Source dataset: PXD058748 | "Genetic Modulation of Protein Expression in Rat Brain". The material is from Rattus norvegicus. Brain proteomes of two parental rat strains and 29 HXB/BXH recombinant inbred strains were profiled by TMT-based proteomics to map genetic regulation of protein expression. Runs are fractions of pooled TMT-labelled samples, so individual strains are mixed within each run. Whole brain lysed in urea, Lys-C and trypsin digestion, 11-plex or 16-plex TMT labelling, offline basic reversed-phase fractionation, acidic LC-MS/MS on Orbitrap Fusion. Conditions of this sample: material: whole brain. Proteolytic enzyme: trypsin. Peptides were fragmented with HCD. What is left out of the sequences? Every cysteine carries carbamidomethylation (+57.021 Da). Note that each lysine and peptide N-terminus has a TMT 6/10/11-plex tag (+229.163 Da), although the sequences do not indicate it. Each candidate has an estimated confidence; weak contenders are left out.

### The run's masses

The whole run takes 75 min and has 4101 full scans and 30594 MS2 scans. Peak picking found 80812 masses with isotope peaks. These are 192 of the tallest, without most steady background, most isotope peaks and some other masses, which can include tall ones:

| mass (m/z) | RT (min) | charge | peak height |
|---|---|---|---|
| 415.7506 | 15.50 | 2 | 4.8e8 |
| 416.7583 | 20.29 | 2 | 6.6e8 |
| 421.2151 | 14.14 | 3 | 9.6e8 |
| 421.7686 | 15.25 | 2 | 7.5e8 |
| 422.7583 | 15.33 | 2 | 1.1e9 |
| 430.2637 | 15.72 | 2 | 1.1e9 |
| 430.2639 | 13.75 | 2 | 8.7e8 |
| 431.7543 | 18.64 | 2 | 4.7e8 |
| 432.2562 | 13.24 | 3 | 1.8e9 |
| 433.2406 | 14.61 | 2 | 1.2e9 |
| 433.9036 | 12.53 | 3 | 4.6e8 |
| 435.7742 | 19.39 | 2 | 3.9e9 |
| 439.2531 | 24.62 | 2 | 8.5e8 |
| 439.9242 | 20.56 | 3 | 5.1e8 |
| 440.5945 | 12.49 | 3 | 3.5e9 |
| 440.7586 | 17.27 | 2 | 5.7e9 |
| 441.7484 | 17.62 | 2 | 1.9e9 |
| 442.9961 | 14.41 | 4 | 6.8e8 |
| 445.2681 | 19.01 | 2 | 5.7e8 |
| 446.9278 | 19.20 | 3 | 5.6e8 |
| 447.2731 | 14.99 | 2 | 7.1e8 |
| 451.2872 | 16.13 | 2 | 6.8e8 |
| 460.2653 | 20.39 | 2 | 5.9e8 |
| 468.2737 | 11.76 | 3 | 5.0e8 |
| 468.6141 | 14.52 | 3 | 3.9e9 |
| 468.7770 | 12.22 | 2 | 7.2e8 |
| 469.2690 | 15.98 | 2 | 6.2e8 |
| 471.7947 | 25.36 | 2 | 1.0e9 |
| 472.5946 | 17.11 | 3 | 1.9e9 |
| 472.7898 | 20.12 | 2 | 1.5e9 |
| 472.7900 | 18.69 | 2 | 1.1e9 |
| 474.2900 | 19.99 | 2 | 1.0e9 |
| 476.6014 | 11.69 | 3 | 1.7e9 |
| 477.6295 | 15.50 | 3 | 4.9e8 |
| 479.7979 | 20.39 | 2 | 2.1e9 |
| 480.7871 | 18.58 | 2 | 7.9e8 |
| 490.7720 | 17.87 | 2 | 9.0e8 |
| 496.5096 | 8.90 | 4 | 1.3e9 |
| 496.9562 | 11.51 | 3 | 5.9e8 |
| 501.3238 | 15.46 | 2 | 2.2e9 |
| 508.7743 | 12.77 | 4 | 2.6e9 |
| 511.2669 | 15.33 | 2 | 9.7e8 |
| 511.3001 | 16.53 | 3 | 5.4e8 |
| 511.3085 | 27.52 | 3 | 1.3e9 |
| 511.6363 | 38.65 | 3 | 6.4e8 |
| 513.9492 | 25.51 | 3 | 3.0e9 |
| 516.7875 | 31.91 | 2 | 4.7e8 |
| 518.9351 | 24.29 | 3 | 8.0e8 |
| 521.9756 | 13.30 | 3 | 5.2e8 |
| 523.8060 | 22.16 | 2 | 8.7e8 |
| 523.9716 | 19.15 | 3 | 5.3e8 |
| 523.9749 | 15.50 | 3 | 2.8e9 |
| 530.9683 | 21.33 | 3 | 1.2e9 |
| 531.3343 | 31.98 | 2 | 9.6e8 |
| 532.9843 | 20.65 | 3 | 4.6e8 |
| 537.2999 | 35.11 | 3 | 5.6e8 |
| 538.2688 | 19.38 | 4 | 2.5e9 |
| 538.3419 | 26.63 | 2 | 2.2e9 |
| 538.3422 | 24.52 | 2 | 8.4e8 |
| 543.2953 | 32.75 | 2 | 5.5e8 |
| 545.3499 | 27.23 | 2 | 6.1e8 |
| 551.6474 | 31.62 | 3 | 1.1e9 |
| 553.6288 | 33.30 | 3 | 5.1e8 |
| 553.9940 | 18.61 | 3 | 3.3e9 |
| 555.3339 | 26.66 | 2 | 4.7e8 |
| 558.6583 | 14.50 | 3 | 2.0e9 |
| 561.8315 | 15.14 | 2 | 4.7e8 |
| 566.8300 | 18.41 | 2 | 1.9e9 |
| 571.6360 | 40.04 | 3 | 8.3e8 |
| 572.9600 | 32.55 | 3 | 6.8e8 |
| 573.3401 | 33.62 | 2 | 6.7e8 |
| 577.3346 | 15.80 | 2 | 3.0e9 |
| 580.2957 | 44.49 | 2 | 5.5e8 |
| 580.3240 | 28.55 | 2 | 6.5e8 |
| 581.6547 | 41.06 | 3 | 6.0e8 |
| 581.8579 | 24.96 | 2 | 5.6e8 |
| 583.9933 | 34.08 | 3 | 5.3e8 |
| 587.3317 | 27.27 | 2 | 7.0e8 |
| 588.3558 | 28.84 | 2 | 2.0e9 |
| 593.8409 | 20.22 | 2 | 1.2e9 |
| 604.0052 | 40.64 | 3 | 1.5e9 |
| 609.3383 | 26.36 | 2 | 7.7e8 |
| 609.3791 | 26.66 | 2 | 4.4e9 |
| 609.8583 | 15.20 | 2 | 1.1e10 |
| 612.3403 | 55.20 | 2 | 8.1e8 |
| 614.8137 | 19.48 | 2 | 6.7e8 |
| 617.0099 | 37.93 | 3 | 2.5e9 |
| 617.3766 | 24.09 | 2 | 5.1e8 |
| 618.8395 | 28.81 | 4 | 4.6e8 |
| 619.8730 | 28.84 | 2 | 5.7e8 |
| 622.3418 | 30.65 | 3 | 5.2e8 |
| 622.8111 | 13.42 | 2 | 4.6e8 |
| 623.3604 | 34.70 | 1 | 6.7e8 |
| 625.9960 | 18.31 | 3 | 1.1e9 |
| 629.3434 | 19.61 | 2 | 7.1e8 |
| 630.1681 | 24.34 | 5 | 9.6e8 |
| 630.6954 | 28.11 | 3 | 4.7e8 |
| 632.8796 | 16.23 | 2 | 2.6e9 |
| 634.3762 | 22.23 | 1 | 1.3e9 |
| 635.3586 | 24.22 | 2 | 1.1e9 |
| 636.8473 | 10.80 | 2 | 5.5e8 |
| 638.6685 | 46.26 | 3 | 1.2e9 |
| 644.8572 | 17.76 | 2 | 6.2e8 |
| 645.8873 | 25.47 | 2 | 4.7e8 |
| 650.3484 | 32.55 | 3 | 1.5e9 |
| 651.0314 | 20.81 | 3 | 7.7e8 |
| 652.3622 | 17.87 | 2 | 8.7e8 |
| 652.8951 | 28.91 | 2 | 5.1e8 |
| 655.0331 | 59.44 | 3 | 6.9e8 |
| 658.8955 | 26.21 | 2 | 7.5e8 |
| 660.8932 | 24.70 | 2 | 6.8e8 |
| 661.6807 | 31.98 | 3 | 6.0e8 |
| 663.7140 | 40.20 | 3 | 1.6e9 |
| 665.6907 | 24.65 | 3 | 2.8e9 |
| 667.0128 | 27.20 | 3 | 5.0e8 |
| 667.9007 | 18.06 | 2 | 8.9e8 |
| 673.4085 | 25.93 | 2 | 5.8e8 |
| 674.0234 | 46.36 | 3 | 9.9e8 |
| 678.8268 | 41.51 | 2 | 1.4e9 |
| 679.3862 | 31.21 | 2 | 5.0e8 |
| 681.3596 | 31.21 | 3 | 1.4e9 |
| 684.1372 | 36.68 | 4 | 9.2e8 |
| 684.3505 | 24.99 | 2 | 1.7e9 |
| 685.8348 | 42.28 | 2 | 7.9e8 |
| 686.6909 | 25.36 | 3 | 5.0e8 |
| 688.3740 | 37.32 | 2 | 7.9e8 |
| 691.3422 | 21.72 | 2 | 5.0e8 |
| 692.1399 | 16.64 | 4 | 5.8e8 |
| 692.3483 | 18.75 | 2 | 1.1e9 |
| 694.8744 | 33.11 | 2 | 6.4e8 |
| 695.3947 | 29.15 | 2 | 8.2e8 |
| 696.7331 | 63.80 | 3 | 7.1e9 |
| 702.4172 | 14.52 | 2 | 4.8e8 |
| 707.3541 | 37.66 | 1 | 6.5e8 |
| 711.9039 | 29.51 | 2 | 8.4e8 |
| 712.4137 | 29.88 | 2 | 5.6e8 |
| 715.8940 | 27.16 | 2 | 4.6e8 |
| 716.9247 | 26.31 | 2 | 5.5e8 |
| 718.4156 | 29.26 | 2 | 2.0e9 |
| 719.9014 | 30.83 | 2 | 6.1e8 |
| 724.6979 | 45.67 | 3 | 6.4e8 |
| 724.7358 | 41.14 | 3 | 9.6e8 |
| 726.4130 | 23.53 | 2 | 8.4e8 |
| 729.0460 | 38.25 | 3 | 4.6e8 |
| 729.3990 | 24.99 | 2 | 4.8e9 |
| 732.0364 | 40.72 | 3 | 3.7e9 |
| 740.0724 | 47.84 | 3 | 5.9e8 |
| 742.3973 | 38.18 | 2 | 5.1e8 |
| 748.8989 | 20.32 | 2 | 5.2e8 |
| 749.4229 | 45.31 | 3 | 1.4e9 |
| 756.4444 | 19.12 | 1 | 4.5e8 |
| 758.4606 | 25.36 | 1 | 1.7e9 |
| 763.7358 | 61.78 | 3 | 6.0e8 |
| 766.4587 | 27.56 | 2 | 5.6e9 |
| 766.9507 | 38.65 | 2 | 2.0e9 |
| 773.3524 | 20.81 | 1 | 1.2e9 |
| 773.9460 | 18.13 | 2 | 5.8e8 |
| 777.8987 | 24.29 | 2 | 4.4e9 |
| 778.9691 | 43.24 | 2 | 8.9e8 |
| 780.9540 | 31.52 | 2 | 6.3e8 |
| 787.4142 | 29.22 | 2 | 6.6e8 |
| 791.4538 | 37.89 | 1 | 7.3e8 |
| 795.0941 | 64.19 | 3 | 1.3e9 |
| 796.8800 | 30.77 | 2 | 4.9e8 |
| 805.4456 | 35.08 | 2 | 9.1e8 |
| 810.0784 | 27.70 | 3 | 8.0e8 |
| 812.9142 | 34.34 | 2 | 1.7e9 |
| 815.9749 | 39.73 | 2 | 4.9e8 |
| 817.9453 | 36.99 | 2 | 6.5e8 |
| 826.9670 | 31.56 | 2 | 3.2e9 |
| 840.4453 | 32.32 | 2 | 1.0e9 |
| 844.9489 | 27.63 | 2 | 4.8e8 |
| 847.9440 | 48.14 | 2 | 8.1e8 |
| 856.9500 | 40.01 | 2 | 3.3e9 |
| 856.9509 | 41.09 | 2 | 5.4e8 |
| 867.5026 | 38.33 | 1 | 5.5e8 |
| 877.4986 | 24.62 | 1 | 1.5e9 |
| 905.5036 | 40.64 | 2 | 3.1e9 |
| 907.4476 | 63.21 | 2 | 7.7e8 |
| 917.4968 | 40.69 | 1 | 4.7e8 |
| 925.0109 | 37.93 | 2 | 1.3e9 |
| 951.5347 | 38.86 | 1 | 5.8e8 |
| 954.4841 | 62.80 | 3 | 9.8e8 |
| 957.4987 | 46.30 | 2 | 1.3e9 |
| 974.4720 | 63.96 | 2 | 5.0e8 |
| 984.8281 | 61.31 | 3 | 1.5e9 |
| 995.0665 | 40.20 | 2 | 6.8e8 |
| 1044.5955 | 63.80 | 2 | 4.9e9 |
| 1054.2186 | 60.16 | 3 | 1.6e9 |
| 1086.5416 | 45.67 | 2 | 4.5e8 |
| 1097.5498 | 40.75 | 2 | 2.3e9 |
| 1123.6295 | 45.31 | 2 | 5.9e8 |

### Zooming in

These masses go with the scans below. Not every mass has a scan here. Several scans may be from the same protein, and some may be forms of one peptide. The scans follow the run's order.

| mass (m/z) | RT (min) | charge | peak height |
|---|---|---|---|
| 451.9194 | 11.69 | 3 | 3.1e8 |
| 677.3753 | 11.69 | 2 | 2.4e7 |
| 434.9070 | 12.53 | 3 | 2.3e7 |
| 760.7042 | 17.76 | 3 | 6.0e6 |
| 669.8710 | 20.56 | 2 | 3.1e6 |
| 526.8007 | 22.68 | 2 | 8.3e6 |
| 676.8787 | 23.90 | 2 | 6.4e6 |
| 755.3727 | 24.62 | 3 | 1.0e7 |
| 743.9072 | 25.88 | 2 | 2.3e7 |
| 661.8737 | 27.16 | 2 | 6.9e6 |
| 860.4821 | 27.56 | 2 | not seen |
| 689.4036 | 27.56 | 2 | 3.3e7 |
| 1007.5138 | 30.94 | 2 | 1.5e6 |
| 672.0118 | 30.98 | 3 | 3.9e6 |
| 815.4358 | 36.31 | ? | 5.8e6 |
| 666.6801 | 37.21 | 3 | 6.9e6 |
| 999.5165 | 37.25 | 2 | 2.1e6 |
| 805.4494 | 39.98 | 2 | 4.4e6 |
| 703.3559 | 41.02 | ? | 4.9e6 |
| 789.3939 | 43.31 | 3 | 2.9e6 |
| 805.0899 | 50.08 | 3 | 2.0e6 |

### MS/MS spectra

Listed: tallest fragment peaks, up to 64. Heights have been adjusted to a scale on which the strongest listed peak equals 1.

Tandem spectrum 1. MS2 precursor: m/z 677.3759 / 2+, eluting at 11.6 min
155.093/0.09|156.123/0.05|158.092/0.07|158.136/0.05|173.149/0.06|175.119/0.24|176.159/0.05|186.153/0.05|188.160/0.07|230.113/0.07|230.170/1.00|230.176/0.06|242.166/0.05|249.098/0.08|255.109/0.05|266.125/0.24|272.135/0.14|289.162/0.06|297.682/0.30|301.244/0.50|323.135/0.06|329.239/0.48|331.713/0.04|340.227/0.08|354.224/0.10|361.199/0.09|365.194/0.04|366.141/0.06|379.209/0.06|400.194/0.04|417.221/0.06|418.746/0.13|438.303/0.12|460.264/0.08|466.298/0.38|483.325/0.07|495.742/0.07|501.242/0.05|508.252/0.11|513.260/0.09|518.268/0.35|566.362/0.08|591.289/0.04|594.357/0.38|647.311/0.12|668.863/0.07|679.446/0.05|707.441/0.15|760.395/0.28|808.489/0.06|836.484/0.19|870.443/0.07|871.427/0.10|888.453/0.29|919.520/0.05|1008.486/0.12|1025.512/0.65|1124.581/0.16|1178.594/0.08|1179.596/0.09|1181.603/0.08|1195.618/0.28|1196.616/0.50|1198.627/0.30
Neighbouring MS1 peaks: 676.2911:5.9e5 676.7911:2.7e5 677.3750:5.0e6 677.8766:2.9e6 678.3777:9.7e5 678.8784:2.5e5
Potential peptides:
1. VHQLETQNR | 0.99
Protein: Alpha-internexin (Ina, P23565)
Marked peaks:
230.170 → whole tag
1025.512 → y8
301.244 → a1
329.239 → b1
466.298 → b2
594.357 → b3
518.268 → y4
888.453 → y7
760.395 → y6
266.125 → int HQ
175.119 → y1
836.484 → b5
707.441 → b4
272.135 → y2-NH3
418.746 → b5 2+
647.311 → y5
438.303 → a2
1008.486 → y8-NH3
508.252 → int HQLE
354.224 → b4 2+
871.427 → y7-NH3
513.260 → y8 2+
566.362 → a3
460.264 → b6-H2O 2+
668.863 → precursor-NH3 2+
158.092 → y1-NH3
870.443 → y7-H2O
230.113 → int TQ
289.162 → y2
379.209 → int HQL
417.221 → y3
808.489 → a5
501.242 → y4-NH3
919.520 → b6-H2O
679.446 → a4
400.194 → y3-NH3

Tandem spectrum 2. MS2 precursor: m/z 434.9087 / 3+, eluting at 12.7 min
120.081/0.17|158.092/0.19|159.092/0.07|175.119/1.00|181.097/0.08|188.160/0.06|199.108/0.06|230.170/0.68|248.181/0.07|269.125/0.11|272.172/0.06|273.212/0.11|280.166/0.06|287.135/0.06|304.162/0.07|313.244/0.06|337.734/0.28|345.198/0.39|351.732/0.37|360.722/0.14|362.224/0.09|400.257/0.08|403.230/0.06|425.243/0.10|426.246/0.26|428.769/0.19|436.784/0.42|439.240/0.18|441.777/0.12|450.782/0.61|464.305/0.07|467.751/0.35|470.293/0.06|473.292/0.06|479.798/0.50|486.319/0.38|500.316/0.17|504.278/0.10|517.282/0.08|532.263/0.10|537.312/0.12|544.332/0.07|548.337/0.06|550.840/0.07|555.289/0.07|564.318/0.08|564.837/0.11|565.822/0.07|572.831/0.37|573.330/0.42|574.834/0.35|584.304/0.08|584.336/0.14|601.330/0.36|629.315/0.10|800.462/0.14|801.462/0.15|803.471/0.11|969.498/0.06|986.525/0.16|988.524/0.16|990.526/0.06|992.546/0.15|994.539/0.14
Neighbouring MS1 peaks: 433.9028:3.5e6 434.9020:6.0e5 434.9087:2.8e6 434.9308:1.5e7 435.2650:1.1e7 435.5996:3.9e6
Potential peptides:
1. RTNFEGPPR | 0.98
Protein: Fibronectin type III and SPRY domain-containing protein 1 (Fsd1, A0A9K3Y875)
Marked peaks:
175.119 → y1
230.170 → whole tag
467.751 → b6 2+
426.246 → y4
158.092 → y1-NH3
439.240 → b5 2+
120.081 → imm F
584.336 → b3-NH3
555.289 → y5
272.172 → y2
470.293 → b2-NH3

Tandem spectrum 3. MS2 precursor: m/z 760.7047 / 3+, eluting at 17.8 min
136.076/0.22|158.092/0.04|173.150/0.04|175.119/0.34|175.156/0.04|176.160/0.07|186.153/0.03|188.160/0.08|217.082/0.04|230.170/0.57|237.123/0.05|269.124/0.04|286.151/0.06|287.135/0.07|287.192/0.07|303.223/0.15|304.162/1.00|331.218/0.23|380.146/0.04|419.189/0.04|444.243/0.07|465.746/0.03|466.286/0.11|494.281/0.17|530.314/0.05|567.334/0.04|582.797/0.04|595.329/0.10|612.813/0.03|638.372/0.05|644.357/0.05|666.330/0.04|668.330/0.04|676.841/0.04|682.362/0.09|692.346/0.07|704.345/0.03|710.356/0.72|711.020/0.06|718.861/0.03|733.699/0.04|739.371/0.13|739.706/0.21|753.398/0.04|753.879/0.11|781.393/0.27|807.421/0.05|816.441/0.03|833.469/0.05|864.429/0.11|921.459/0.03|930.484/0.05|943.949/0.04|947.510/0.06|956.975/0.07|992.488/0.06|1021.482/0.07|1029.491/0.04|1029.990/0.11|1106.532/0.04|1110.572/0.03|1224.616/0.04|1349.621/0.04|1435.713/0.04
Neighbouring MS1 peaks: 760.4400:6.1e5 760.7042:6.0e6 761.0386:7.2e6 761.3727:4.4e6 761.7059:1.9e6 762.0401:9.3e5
Potential peptides:
1. TYTDAM[+15.9949]QNYNGKDER | 0.99
Protein: Tetraspanin (Tspan7, A0A9K3Y7X8)
Marked peaks:
304.162 → y2
710.356 → b4
230.170 → whole tag
175.119 → y1
781.393 → b5
331.218 → b1
136.076 → imm Y
739.706 → precursor-CH4SO 3+ isotope
494.281 → b2
303.223 → a1
739.371 → precursor-CH4SO 3+
864.429 → b6-CH4SO
466.286 → a2
595.329 → b3
682.362 → a4
692.346 → b4-H2O
287.135 → y2-NH3
992.488 → b7-CH4SO
947.510 → y6
286.151 → y2-H2O
530.314 → int GKD
930.484 → y6-NH3
833.469 → y5
644.357 → int NGKD
1224.616 → y8
668.330 → y9-NH3 2+
158.092 → y1-NH3
217.082 → int TD
753.398 → a5
419.189 → y3
1435.713 → y10-CH4SO
380.146 → int YTD
567.334 → a3
676.841 → y9 2+
1106.532 → b8-CH4SO
465.746 → y6-NH3 2+
816.441 → y5-NH3
1110.572 → y7
612.813 → y8 2+

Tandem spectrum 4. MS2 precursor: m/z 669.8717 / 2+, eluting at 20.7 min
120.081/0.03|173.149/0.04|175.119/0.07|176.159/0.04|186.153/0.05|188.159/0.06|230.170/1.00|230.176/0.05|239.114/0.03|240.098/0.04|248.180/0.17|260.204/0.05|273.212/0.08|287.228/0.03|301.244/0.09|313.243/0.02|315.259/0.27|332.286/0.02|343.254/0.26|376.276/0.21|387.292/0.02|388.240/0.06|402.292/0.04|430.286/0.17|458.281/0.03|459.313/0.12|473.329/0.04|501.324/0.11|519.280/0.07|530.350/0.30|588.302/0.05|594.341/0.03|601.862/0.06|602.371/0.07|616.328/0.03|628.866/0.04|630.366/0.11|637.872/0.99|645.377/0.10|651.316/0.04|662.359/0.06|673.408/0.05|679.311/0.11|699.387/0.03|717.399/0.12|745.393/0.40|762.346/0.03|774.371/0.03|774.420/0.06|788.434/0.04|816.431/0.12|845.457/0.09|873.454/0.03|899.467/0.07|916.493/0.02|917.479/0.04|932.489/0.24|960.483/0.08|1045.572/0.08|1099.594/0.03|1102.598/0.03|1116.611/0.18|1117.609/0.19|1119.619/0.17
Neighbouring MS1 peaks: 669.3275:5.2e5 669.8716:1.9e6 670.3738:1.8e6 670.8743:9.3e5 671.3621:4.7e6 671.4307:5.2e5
Potential peptides:
1. ISAEDAM[+15.9949]K | 0.99
Protein: ubiquitinyl hydrolase 1 (Usp11, A0A8L2QN44)
Marked peaks:
230.170 → whole tag
637.872 → precursor-CH4SO 2+
745.393 → b5
530.350 → y3-CH4SO
315.259 → a1
343.254 → b1
932.489 → y7-CH4SO
376.276 → y1
430.286 → b2
816.431 → b6
459.313 → y2-CH4SO
717.399 → a5
630.366 → b4
501.324 → b3
645.377 → y4-CH4SO
845.457 → y6-CH4SO
602.371 → a4
899.467 → b7-CH4SO
774.420 → y5-CH4SO
473.329 → a3
402.292 → a2
788.434 → a6

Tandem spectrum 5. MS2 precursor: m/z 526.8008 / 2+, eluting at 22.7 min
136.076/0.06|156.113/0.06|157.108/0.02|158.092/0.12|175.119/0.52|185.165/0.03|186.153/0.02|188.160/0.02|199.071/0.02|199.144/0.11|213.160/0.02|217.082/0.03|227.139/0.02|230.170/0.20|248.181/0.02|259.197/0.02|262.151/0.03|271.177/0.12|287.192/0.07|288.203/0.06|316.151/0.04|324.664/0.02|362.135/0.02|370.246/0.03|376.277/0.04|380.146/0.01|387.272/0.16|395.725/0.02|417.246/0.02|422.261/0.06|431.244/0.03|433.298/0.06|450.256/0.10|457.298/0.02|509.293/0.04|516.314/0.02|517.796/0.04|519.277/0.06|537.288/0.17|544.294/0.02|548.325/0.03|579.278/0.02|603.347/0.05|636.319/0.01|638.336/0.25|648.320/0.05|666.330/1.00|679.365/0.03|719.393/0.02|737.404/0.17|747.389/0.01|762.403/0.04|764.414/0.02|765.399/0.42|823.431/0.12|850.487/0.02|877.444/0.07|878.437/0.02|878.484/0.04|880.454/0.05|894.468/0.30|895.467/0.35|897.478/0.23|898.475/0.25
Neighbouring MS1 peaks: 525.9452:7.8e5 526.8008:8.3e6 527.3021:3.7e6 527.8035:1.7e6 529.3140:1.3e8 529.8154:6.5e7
Potential peptides:
1. GYSEVLR | 0.99
Protein: Protein phosphatase 1 regulatory subunit (Ppp1r12b, A6ICC9)
Marked peaks:
666.330 → b4
175.119 → y1
765.399 → b5
638.336 → a4
230.170 → whole tag
737.404 → a5
537.288 → b3
387.272 → y3
158.092 → y1-NH3
271.177 → y2-NH3
450.256 → b2
287.192 → b1
136.076 → imm Y
519.277 → b3-H2O
288.203 → y2
422.261 → a2
648.320 → b4-H2O
603.347 → y5
878.484 → b6
517.796 → precursor-H2O 2+
509.293 → a3
316.151 → int SEV
185.165 → int VL-CO
217.082 → int SE
370.246 → y3-NH3
516.314 → y4
259.197 → a1
850.487 → a6
362.135 → int YSE-H2O
199.071 → int SE-H2O
157.108 → y1-H2O
213.160 → int VL
747.389 → b5-H2O
380.146 → int YSE

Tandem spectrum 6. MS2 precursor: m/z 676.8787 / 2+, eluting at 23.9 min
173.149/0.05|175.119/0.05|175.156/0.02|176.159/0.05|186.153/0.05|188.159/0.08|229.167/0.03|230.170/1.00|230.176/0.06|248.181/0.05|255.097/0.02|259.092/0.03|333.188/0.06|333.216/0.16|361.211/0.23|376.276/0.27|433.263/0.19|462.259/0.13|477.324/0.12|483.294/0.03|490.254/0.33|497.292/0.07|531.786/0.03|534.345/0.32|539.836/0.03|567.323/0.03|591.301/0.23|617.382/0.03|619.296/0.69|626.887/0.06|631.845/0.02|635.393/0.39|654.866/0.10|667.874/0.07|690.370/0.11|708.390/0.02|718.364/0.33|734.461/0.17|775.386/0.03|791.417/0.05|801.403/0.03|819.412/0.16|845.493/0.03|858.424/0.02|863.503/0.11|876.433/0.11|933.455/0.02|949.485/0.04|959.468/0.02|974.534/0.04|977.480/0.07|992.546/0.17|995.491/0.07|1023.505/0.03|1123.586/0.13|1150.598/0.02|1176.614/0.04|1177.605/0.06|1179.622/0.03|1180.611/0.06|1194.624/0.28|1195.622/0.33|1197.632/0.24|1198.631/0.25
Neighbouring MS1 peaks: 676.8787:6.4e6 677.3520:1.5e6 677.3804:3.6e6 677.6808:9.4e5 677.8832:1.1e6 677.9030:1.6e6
Potential peptides:
1. MEEVTGTK | 0.99
Protein: Insulin-like growth factor 1 receptor (Igf1r, P24062)
Marked peaks:
230.170 → whole tag
619.296 → b3
635.393 → y4
490.254 → b2
718.364 → b4
534.345 → y3
376.276 → y1
361.211 → b1
591.301 → a3
734.461 → y5
992.546 → y7
333.216 → a1
819.412 → b5
462.259 → a2
477.324 → y2
690.370 → a4
876.433 → b6
863.503 → y6
977.480 → b7
667.874 → precursor-H2O 2+
791.417 → a5
974.534 → y7-H2O
949.485 → a7
259.092 → int EE
801.403 → b5-H2O
845.493 → y6-H2O
617.382 → y4-H2O
858.424 → b6-H2O
959.468 → b7-H2O

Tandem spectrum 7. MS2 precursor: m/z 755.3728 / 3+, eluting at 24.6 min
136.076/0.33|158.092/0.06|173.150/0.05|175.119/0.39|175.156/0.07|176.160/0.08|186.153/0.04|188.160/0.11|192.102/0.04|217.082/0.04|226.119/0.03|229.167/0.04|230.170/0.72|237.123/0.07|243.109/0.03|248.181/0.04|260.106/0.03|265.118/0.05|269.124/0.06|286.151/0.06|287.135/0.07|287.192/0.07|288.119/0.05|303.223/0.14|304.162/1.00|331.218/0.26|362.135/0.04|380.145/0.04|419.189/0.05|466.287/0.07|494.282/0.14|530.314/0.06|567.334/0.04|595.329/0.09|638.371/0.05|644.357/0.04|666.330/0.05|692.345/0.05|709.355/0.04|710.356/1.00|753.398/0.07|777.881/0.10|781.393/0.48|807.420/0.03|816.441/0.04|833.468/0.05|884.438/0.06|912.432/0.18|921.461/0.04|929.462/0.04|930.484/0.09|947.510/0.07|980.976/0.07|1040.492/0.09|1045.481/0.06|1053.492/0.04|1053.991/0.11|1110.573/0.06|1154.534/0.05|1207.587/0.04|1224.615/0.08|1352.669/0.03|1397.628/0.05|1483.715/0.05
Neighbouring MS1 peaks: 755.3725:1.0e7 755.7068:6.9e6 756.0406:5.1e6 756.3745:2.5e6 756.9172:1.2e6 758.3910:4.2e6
Compared with scan 3, this peptide measures about 16.00 Da lighter. The peaks in common include scan 3's b5, y1, y2, y3, y5, y6, y7 and y8.
Potential peptides:
1. TYTDAMQNYNGKDER | 0.99
Protein: Tetraspanin (Tspan7, A0A9K3Y7X8)
Marked peaks:
304.162 → y2
710.356 → b4
230.170 → whole tag
781.393 → b5
175.119 → y1
136.076 → imm Y
331.218 → b1
912.432 → b6
494.282 → b2
303.223 → a1
777.881 → y11 2+
930.484 → y6-NH3
1040.492 → b7
595.329 → b3
1224.615 → y8
237.123 → int YT-CO
980.976 → b13 2+
287.135 → y2-NH3
466.287 → a2
753.398 → a5
947.510 → y6
884.438 → a6
530.314 → int GKD
158.092 → y1-NH3
1110.573 → y7
286.151 → y2-H2O
419.189 → y3
1154.534 → b8
265.118 → int YT
692.345 → b4-H2O
288.119 → int TDA
1483.715 → y10
833.468 → y5
816.441 → y5-NH3
217.082 → int TD
380.145 → int YTD
644.357 → int NGKD
362.135 → int YTD-H2O
567.334 → a3
1207.587 → y8-NH3
243.109 → int QN
1352.669 → y9
260.106 → int MQ

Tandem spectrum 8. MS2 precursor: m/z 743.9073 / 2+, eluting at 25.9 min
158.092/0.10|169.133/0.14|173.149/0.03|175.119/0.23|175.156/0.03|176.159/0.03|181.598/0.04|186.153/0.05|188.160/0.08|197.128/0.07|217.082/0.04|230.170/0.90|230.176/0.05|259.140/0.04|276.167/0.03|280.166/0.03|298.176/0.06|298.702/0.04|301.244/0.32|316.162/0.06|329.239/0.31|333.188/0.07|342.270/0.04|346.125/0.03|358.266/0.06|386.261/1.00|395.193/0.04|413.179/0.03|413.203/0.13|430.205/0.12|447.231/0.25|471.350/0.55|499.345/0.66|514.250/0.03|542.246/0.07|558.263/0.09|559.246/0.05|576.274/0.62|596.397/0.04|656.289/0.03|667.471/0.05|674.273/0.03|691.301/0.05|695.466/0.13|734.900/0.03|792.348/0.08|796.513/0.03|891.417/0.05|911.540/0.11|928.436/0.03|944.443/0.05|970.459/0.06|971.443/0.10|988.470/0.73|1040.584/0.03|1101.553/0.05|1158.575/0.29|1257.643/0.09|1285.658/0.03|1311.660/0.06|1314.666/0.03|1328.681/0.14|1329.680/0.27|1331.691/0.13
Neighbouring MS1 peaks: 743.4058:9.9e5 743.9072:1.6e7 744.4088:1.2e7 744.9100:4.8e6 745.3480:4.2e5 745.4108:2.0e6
Potential peptides:
1. VGIPVTDENGTR | 0.99
Protein: Sideroflexin-1 (Sfxn1, Q63965)
Marked peaks:
386.261 → b2
230.170 → whole tag
988.470 → y9
499.345 → b3
576.274 → y5
471.350 → a3
301.244 → a1
329.239 → b1
1158.575 → y11
447.231 → y4
175.119 → y1
169.133 → int PV-CO
413.203 → int PVTD
695.466 → b5
430.205 → y4-NH3
911.540 → b7
158.092 → y1-NH3
971.443 → y9-NH3
558.263 → y5-H2O
792.348 → y7
542.246 → int PVTDE
333.188 → y3
197.128 → int PV
298.176 → int PVT
358.266 → a2
970.459 → y9-H2O
316.162 → y3-NH3
691.301 → y6
1101.553 → y10
667.471 → a5
891.417 → y8
559.246 → y5-NH3
259.140 → y2-NH3
217.082 → int TD
596.397 → b4
1040.584 → b8
346.125 → int TDE
276.167 → y2
674.273 → y6-NH3
280.166 → int PVT-H2O
656.289 → int PVTDEN
796.513 → b6
734.900 → precursor-H2O 2+

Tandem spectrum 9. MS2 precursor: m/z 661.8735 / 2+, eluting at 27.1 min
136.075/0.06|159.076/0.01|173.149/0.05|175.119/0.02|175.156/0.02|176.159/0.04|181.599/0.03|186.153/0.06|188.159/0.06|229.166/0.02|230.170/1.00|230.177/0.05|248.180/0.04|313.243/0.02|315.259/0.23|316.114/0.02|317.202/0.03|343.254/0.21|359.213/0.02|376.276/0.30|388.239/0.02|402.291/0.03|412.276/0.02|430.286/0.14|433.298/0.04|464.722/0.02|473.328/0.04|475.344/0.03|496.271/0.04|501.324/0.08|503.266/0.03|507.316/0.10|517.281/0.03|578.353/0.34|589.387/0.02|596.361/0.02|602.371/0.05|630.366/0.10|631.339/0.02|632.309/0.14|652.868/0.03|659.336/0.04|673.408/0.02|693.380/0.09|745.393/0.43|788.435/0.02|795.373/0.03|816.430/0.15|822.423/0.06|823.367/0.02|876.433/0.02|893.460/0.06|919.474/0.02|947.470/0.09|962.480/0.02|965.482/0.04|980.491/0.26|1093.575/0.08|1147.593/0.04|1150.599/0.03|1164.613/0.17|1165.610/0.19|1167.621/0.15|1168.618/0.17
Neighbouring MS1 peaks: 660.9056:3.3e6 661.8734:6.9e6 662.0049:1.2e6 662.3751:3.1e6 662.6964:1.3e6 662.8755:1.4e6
Relative to scan 4, this peptide measures about 16.00 Da lighter. The peaks in common include scan 4's b1, b2, b3, b4, b5, b6 and y1.
Potential peptides:
1. ISAEDAMK | 0.99
Protein: ubiquitinyl hydrolase 1 (Usp11, A0A8L2QN44)
Marked peaks:
230.170 → whole tag
745.393 → b5
578.353 → y3
376.276 → y1
980.491 → y7
315.259 → a1
343.254 → b1
816.430 → b6
430.286 → b2
507.316 → y2
630.366 → b4
947.470 → b7
693.380 → y4
501.324 → b3
893.460 → y6
822.423 → y5
602.371 → a4
473.328 → a3
652.868 → precursor-H2O 2+
402.291 → a2
962.480 → y7-H2O
788.435 → a6
412.276 → b2-H2O
919.474 → a7
316.114 → int AED
876.433 → y6-NH3
159.076 → int SA

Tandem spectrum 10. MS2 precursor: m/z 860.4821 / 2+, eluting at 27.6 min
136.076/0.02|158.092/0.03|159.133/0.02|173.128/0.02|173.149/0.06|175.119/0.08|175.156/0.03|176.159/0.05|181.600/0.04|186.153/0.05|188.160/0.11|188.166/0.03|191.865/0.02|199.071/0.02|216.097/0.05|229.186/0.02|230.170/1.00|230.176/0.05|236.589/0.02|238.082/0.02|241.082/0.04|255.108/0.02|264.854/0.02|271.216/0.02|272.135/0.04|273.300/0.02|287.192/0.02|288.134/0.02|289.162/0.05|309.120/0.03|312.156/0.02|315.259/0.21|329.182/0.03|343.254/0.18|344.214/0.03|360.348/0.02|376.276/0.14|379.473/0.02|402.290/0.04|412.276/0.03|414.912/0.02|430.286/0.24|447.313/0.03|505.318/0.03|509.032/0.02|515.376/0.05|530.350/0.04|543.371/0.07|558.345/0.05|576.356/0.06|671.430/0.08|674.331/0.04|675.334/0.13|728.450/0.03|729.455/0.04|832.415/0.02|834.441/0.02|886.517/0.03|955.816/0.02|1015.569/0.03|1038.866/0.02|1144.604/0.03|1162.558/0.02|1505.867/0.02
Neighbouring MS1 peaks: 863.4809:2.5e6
Potential peptides:
1. ISLQSQEEAEK | 0.99
Protein: NHS-like 2 (Nhsl2, A0ABK0LAX7)
Marked peaks:
230.170 → whole tag
430.286 → b2
315.259 → a1
343.254 → b1
376.276 → y1
671.430 → b4
543.371 → b3
576.356 → y3
515.376 → a3
558.345 → y3-H2O
402.290 → a2
1144.604 → b8
412.276 → b2-H2O
1015.569 → b7
505.318 → y2
886.517 → b6
329.182 → int SLQ
834.441 → y5

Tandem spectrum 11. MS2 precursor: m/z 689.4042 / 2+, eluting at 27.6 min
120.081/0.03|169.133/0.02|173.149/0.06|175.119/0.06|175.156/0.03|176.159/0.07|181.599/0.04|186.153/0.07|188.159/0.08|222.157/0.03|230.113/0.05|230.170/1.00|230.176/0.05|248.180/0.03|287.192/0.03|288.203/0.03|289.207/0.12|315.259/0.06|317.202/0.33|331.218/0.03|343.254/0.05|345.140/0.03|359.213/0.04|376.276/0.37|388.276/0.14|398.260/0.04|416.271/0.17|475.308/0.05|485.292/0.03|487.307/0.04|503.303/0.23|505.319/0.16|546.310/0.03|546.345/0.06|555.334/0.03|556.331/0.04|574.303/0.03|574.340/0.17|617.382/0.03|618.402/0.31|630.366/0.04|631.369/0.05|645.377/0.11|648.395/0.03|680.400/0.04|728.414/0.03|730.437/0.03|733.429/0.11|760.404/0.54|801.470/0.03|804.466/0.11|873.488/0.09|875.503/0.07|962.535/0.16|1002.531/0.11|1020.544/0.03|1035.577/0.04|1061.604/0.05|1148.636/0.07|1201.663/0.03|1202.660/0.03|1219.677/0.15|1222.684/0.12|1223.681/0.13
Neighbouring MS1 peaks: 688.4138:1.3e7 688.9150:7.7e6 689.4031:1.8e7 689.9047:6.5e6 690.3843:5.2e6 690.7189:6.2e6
Potential peptides:
1. SVSAADLEK | 0.99
Protein: Katanin p60 ATPase-containing subunit A-like 1 (Katnal1, Q5XIK7)
Marked peaks:
230.170 → whole tag
760.404 → b6
376.276 → y1
317.202 → b1
618.402 → y3
503.303 → b3
416.271 → b2
574.340 → b4
505.319 → y2
962.535 → y7
388.276 → a2
289.207 → a1
645.377 → b5
804.466 → y5
1002.531 → b8
733.429 → y4
873.488 → b7
875.503 → y6
546.345 → a4
475.308 → a3
1061.604 → y8
230.113 → int SAA
487.307 → y2-H2O
556.331 → b4-H2O
680.400 → precursor-H2O 2+
398.260 → b2-H2O
485.292 → b3-H2O
345.140 → int SAAD
617.382 → a5

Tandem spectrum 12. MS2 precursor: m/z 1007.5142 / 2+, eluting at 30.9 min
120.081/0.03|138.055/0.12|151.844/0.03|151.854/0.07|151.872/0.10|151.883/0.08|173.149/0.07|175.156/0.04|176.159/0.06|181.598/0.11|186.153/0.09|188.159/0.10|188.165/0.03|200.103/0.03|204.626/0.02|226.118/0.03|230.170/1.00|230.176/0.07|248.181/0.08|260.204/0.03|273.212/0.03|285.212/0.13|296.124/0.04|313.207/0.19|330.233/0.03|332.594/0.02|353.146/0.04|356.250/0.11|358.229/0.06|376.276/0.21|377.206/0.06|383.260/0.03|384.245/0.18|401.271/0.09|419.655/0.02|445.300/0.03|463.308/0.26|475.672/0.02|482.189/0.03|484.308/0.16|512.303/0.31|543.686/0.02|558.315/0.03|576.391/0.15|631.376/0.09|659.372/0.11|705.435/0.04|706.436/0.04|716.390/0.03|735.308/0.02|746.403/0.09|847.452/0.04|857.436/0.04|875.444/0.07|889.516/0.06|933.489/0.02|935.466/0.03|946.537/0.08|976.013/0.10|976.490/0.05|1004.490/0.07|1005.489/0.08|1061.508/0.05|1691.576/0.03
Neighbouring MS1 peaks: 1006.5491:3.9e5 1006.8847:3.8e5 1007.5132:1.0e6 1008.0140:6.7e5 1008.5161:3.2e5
Potential peptides:
1. M[+15.9949]AQFSEEGPSELSK | 0.99
Protein: Phosphatidylinositol transfer protein, membrane-associated 2 (Pitpnm2, A0A8I6AUE0)
Marked peaks:
230.170 → whole tag
512.303 → b3-CH4SO
463.308 → y2
376.276 → y1
384.245 → b2-CH4SO
576.391 → y3
659.372 → b4-CH4SO
746.403 → b5-CH4SO
946.537 → y7
1005.489 → b7-CH4SO isotope
1004.490 → b7-CH4SO
875.444 → b6-CH4SO
377.206 → b1
889.516 → y6
1061.508 → b8-CH4SO
705.435 → y4
120.081 → imm F
445.300 → y2-H2O

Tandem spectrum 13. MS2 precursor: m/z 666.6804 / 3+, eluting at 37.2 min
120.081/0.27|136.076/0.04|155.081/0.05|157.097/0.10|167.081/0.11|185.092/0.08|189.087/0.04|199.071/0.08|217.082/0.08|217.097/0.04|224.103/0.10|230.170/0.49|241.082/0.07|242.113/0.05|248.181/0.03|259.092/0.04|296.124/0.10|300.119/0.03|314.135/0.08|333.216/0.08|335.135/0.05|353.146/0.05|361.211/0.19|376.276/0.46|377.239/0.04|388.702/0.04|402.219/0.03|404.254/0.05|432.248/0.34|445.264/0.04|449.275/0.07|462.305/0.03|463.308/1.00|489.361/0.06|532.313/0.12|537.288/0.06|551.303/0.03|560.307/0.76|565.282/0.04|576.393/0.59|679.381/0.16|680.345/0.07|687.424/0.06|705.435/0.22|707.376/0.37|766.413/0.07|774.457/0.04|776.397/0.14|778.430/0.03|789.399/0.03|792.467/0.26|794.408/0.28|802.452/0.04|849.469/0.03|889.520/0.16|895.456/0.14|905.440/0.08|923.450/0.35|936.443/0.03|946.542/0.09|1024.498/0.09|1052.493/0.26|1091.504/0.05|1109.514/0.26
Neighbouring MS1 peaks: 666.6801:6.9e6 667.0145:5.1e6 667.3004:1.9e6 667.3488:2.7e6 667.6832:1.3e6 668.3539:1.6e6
Relative to scan 12, this peptide measures about 15.99 Da lighter. Recurring here: scan 12's y1, y2, y3, y4, y6 and y7. Shifted by that mass: scan 12's b1 to 361.211.
Potential peptides:
1. MAQFSEEGPSELSK | 0.99
Protein: Phosphatidylinositol transfer protein, membrane-associated 2 (Pitpnm2, A0A8I6AUE0)
Marked peaks:
463.308 → y2
560.307 → b3
576.393 → y3
230.170 → whole tag
376.276 → y1
707.376 → b4
923.450 → b6
432.248 → b2
794.408 → b5
120.081 → imm F
1052.493 → b7
1109.514 → b8
792.467 → y5
705.435 → y4
361.211 → b1
889.520 → y6
679.381 → a4
895.456 → a6
776.397 → b5-H2O
532.313 → a3
167.081 → int PS-H2O
224.103 → int GPS-H2O
157.097 → int PS-CO
296.124 → int PSE-H2O
946.542 → y7
1024.498 → a7
199.071 → int SE-H2O
217.082 → int SE
333.216 → a1
905.440 → b6-H2O
185.092 → int PS
314.135 → int PSE
766.413 → a5
241.082 → int EE-H2O
687.424 → y4-H2O
404.254 → a2
242.113 → int GPS
1091.504 → b8-H2O
155.081 → int GP
189.087 → int SE-CO
774.457 → y5-H2O
259.092 → int EE
445.264 → y6 2+

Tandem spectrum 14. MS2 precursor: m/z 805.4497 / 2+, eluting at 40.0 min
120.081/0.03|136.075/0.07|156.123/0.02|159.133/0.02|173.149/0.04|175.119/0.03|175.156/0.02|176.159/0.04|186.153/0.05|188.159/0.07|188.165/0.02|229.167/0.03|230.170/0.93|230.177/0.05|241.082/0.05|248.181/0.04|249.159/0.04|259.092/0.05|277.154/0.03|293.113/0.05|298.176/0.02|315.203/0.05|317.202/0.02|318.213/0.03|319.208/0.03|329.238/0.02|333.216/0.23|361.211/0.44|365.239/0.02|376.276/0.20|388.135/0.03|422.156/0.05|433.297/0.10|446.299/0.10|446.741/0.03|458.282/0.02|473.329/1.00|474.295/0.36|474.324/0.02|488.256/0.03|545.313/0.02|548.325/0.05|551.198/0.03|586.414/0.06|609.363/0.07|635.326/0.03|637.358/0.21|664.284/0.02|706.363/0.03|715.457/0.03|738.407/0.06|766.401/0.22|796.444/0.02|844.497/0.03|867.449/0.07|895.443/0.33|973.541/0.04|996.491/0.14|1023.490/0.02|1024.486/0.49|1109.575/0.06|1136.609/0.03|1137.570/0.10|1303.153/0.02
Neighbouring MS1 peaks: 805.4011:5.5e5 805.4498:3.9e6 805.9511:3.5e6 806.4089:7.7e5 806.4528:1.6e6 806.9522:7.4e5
Potential peptides:
1. MLYEEEIPK | 0.99
Protein: Protein phosphatase 1 regulatory subunit (Ppp1r12b, A6ICC9)
Marked peaks:
473.329 → y2
230.170 → whole tag
1024.486 → b6
361.211 → b1
474.295 → b2
895.443 → b5
333.216 → a1
766.401 → b4
637.358 → b3
376.276 → y1
996.491 → a6
1137.570 → b7
446.299 → a2
136.075 → imm Y
867.449 → a5
609.363 → a3
738.407 → a4
586.414 → y3
1109.575 → a7
293.113 → int YE
259.092 → int EE
422.156 → int YEE
241.082 → int EE-H2O
973.541 → y6
249.159 → int LY-CO
551.198 → int YEEE
388.135 → int EEE
277.154 → int LY
715.457 → y4
1136.609 → y7
844.497 → y5
796.444 → precursor-H2O 2+

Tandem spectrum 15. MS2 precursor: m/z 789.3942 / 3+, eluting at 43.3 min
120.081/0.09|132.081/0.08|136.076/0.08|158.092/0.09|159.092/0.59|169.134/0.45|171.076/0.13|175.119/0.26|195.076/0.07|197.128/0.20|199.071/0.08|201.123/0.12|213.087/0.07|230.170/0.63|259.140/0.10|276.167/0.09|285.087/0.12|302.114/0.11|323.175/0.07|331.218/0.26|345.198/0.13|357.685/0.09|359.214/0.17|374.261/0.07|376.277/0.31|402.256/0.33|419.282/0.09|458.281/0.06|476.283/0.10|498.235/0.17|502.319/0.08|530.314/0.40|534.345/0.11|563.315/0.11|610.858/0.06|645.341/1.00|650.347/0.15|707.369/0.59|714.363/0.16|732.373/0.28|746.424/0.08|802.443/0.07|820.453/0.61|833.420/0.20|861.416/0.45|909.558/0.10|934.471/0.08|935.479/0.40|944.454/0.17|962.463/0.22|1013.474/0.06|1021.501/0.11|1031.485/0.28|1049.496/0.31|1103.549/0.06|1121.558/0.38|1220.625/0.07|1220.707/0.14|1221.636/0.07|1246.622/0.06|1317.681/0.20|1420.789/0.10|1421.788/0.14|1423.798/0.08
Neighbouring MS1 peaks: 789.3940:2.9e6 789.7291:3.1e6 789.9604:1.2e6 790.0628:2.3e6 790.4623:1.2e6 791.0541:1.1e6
Potential peptides:
1. TAQDSETSPVWDLGSSSLTR | 0.99
Protein: Protein transport protein sec16 (Sec16a, A0A8I5ZTA3)
Marked peaks:
645.341 → b4
230.170 → whole tag
820.453 → y8
707.369 → y7
159.092 → imm W
861.416 → b6
169.134 → int PV-CO
530.314 → b3
935.479 → y9
1121.558 → y10
402.256 → b2
1049.496 → b8
732.373 → b5
1031.485 → b8-H2O
175.119 → y1
331.218 → b1
962.463 → b7
197.128 → int PV
1317.681 → y12
833.420 → a6
498.235 → int PVWD
944.454 → b7-H2O
714.363 → b5-H2O
650.347 → y6
201.123 → int SL
563.315 → y5
1021.501 → a8
302.114 → int WD
476.283 → y4
259.140 → y2-NH3
158.092 → y1-NH3
276.167 → y2
502.319 → a3
934.471 → a7
1221.636 → y11 isotope
802.443 → y8-H2O
374.261 → a2
1220.625 → y11
1103.549 → y10-H2O

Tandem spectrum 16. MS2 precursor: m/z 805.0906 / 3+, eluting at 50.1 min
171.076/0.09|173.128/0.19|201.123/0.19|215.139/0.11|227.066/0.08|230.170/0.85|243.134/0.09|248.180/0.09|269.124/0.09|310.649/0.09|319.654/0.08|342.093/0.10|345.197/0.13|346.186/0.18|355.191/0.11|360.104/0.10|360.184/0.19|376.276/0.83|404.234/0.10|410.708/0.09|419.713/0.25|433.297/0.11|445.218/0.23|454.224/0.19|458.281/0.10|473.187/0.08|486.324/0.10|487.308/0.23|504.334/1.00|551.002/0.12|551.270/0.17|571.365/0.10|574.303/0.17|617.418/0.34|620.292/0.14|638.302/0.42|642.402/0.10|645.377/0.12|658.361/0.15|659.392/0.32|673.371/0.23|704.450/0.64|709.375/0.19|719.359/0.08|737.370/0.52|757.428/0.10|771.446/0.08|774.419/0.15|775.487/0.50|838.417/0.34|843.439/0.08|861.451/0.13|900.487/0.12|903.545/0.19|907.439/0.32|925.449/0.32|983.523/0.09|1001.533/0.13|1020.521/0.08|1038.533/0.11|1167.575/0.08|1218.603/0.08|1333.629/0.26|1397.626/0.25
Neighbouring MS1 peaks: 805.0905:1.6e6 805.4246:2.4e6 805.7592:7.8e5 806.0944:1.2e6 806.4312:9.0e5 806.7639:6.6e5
Potential peptides:
1. SSM[+15.9949]SVTSLEDDLQASIQK | 0.99
Protein: Sideroflexin-1 (Sfxn1, Q63965)
Marked peaks:
504.334 → y2
230.170 → whole tag
376.276 → y1
704.450 → y4
737.370 → b5
775.487 → y5
638.302 → b4
617.418 → y3
838.417 → b6
907.439 → b7-H2O
925.449 → b7
1333.629 → b11-CH4SO
1397.626 → b11
487.308 → y2-NH3
673.371 → b5-CH4SO
201.123 → int VT
709.375 → a5
173.128 → int VT-CO
903.545 → y6
551.270 → b3
574.303 → b4-CH4SO
774.419 → b6-CH4SO
620.292 → b4-H2O
861.451 → b7-CH4SO
1038.533 → b8
215.139 → int LE-CO
342.093 → int EDD-H2O
404.234 → b2
360.104 → int EDD
486.324 → y2-H2O
243.134 → int LE
1218.603 → b10-CH4SO
1167.575 → b9
473.187 → int LEDD
1020.521 → b8-H2O
719.359 → b5-H2O
Further peaks fit a co-eluting peptide: DIIAEETPVLTQTLPEGK/3 at m/z 804.79, with y2 433.297, b2 458.281, b3 571.365, b4 642.402, y4 659.392, b5 771.446, b6 900.487, b7 1001.533

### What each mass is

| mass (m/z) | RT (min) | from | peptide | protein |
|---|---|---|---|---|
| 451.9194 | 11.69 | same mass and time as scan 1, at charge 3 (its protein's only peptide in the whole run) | VHQLETQNR | Ina (rests on one peptide) |
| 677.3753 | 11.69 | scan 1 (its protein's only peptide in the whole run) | VHQLETQNR | Ina (rests on one peptide) |
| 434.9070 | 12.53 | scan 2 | RTNFEGPPR | Fsd1 |
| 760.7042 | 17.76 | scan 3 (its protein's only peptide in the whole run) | TYTDAM[+15.9949]QNYNGKDER | Tspan7 (rests on one peptide) |
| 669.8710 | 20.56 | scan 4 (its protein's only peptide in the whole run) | ISAEDAM[+15.9949]K | Usp11 (rests on one peptide) |
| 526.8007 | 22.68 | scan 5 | GYSEVLR | Ppp1r12b |
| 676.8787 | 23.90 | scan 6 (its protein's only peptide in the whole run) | MEEVTGTK | Igf1r (rests on one peptide) |
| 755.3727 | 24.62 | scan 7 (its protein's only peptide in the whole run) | TYTDAMQNYNGKDER | Tspan7 (rests on one peptide) |
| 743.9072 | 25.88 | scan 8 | VGIPVTDENGTR | Sfxn1 |
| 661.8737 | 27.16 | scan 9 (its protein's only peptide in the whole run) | ISAEDAMK | Usp11 (rests on one peptide) |
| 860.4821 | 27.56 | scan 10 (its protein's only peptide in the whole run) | ISLQSQEEAEK | Nhsl2 (rests on one peptide) |
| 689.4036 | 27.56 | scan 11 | SVSAADLEK | Katnal1 |
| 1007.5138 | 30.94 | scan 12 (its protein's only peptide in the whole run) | M[+15.9949]AQFSEEGPSELSK | Pitpnm2 (rests on one peptide) |
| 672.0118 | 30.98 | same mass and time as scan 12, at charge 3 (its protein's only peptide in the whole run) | M[+15.9949]AQFSEEGPSELSK | Pitpnm2 (rests on one peptide) |
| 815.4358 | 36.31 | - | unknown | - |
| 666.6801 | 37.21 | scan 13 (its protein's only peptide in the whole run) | MAQFSEEGPSELSK | Pitpnm2 (rests on one peptide) |
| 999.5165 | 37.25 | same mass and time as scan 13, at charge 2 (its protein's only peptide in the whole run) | MAQFSEEGPSELSK | Pitpnm2 (rests on one peptide) |
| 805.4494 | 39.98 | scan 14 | MLYEEEIPK | Ppp1r12b |
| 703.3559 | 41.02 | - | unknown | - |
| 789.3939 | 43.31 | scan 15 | TAQDSETSPVWDLGSSSLTR | Sec16a |
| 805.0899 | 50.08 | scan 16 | SSM[+15.9949]SVTSLEDDLQASIQK | Sfxn1 |

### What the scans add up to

- Scans 5 and 14: 2 peptides of Protein phosphatase 1 regulatory subunit (Ppp1r12b, A6ICC9). These scans cover residues 228-234 and 338-346 of its 993 residues.
- Scans 8 and 16: 2 peptides of Sideroflexin-1 (Sfxn1, Q63965). These scans cover residues 203-214 and 291-308 of its 322 residues.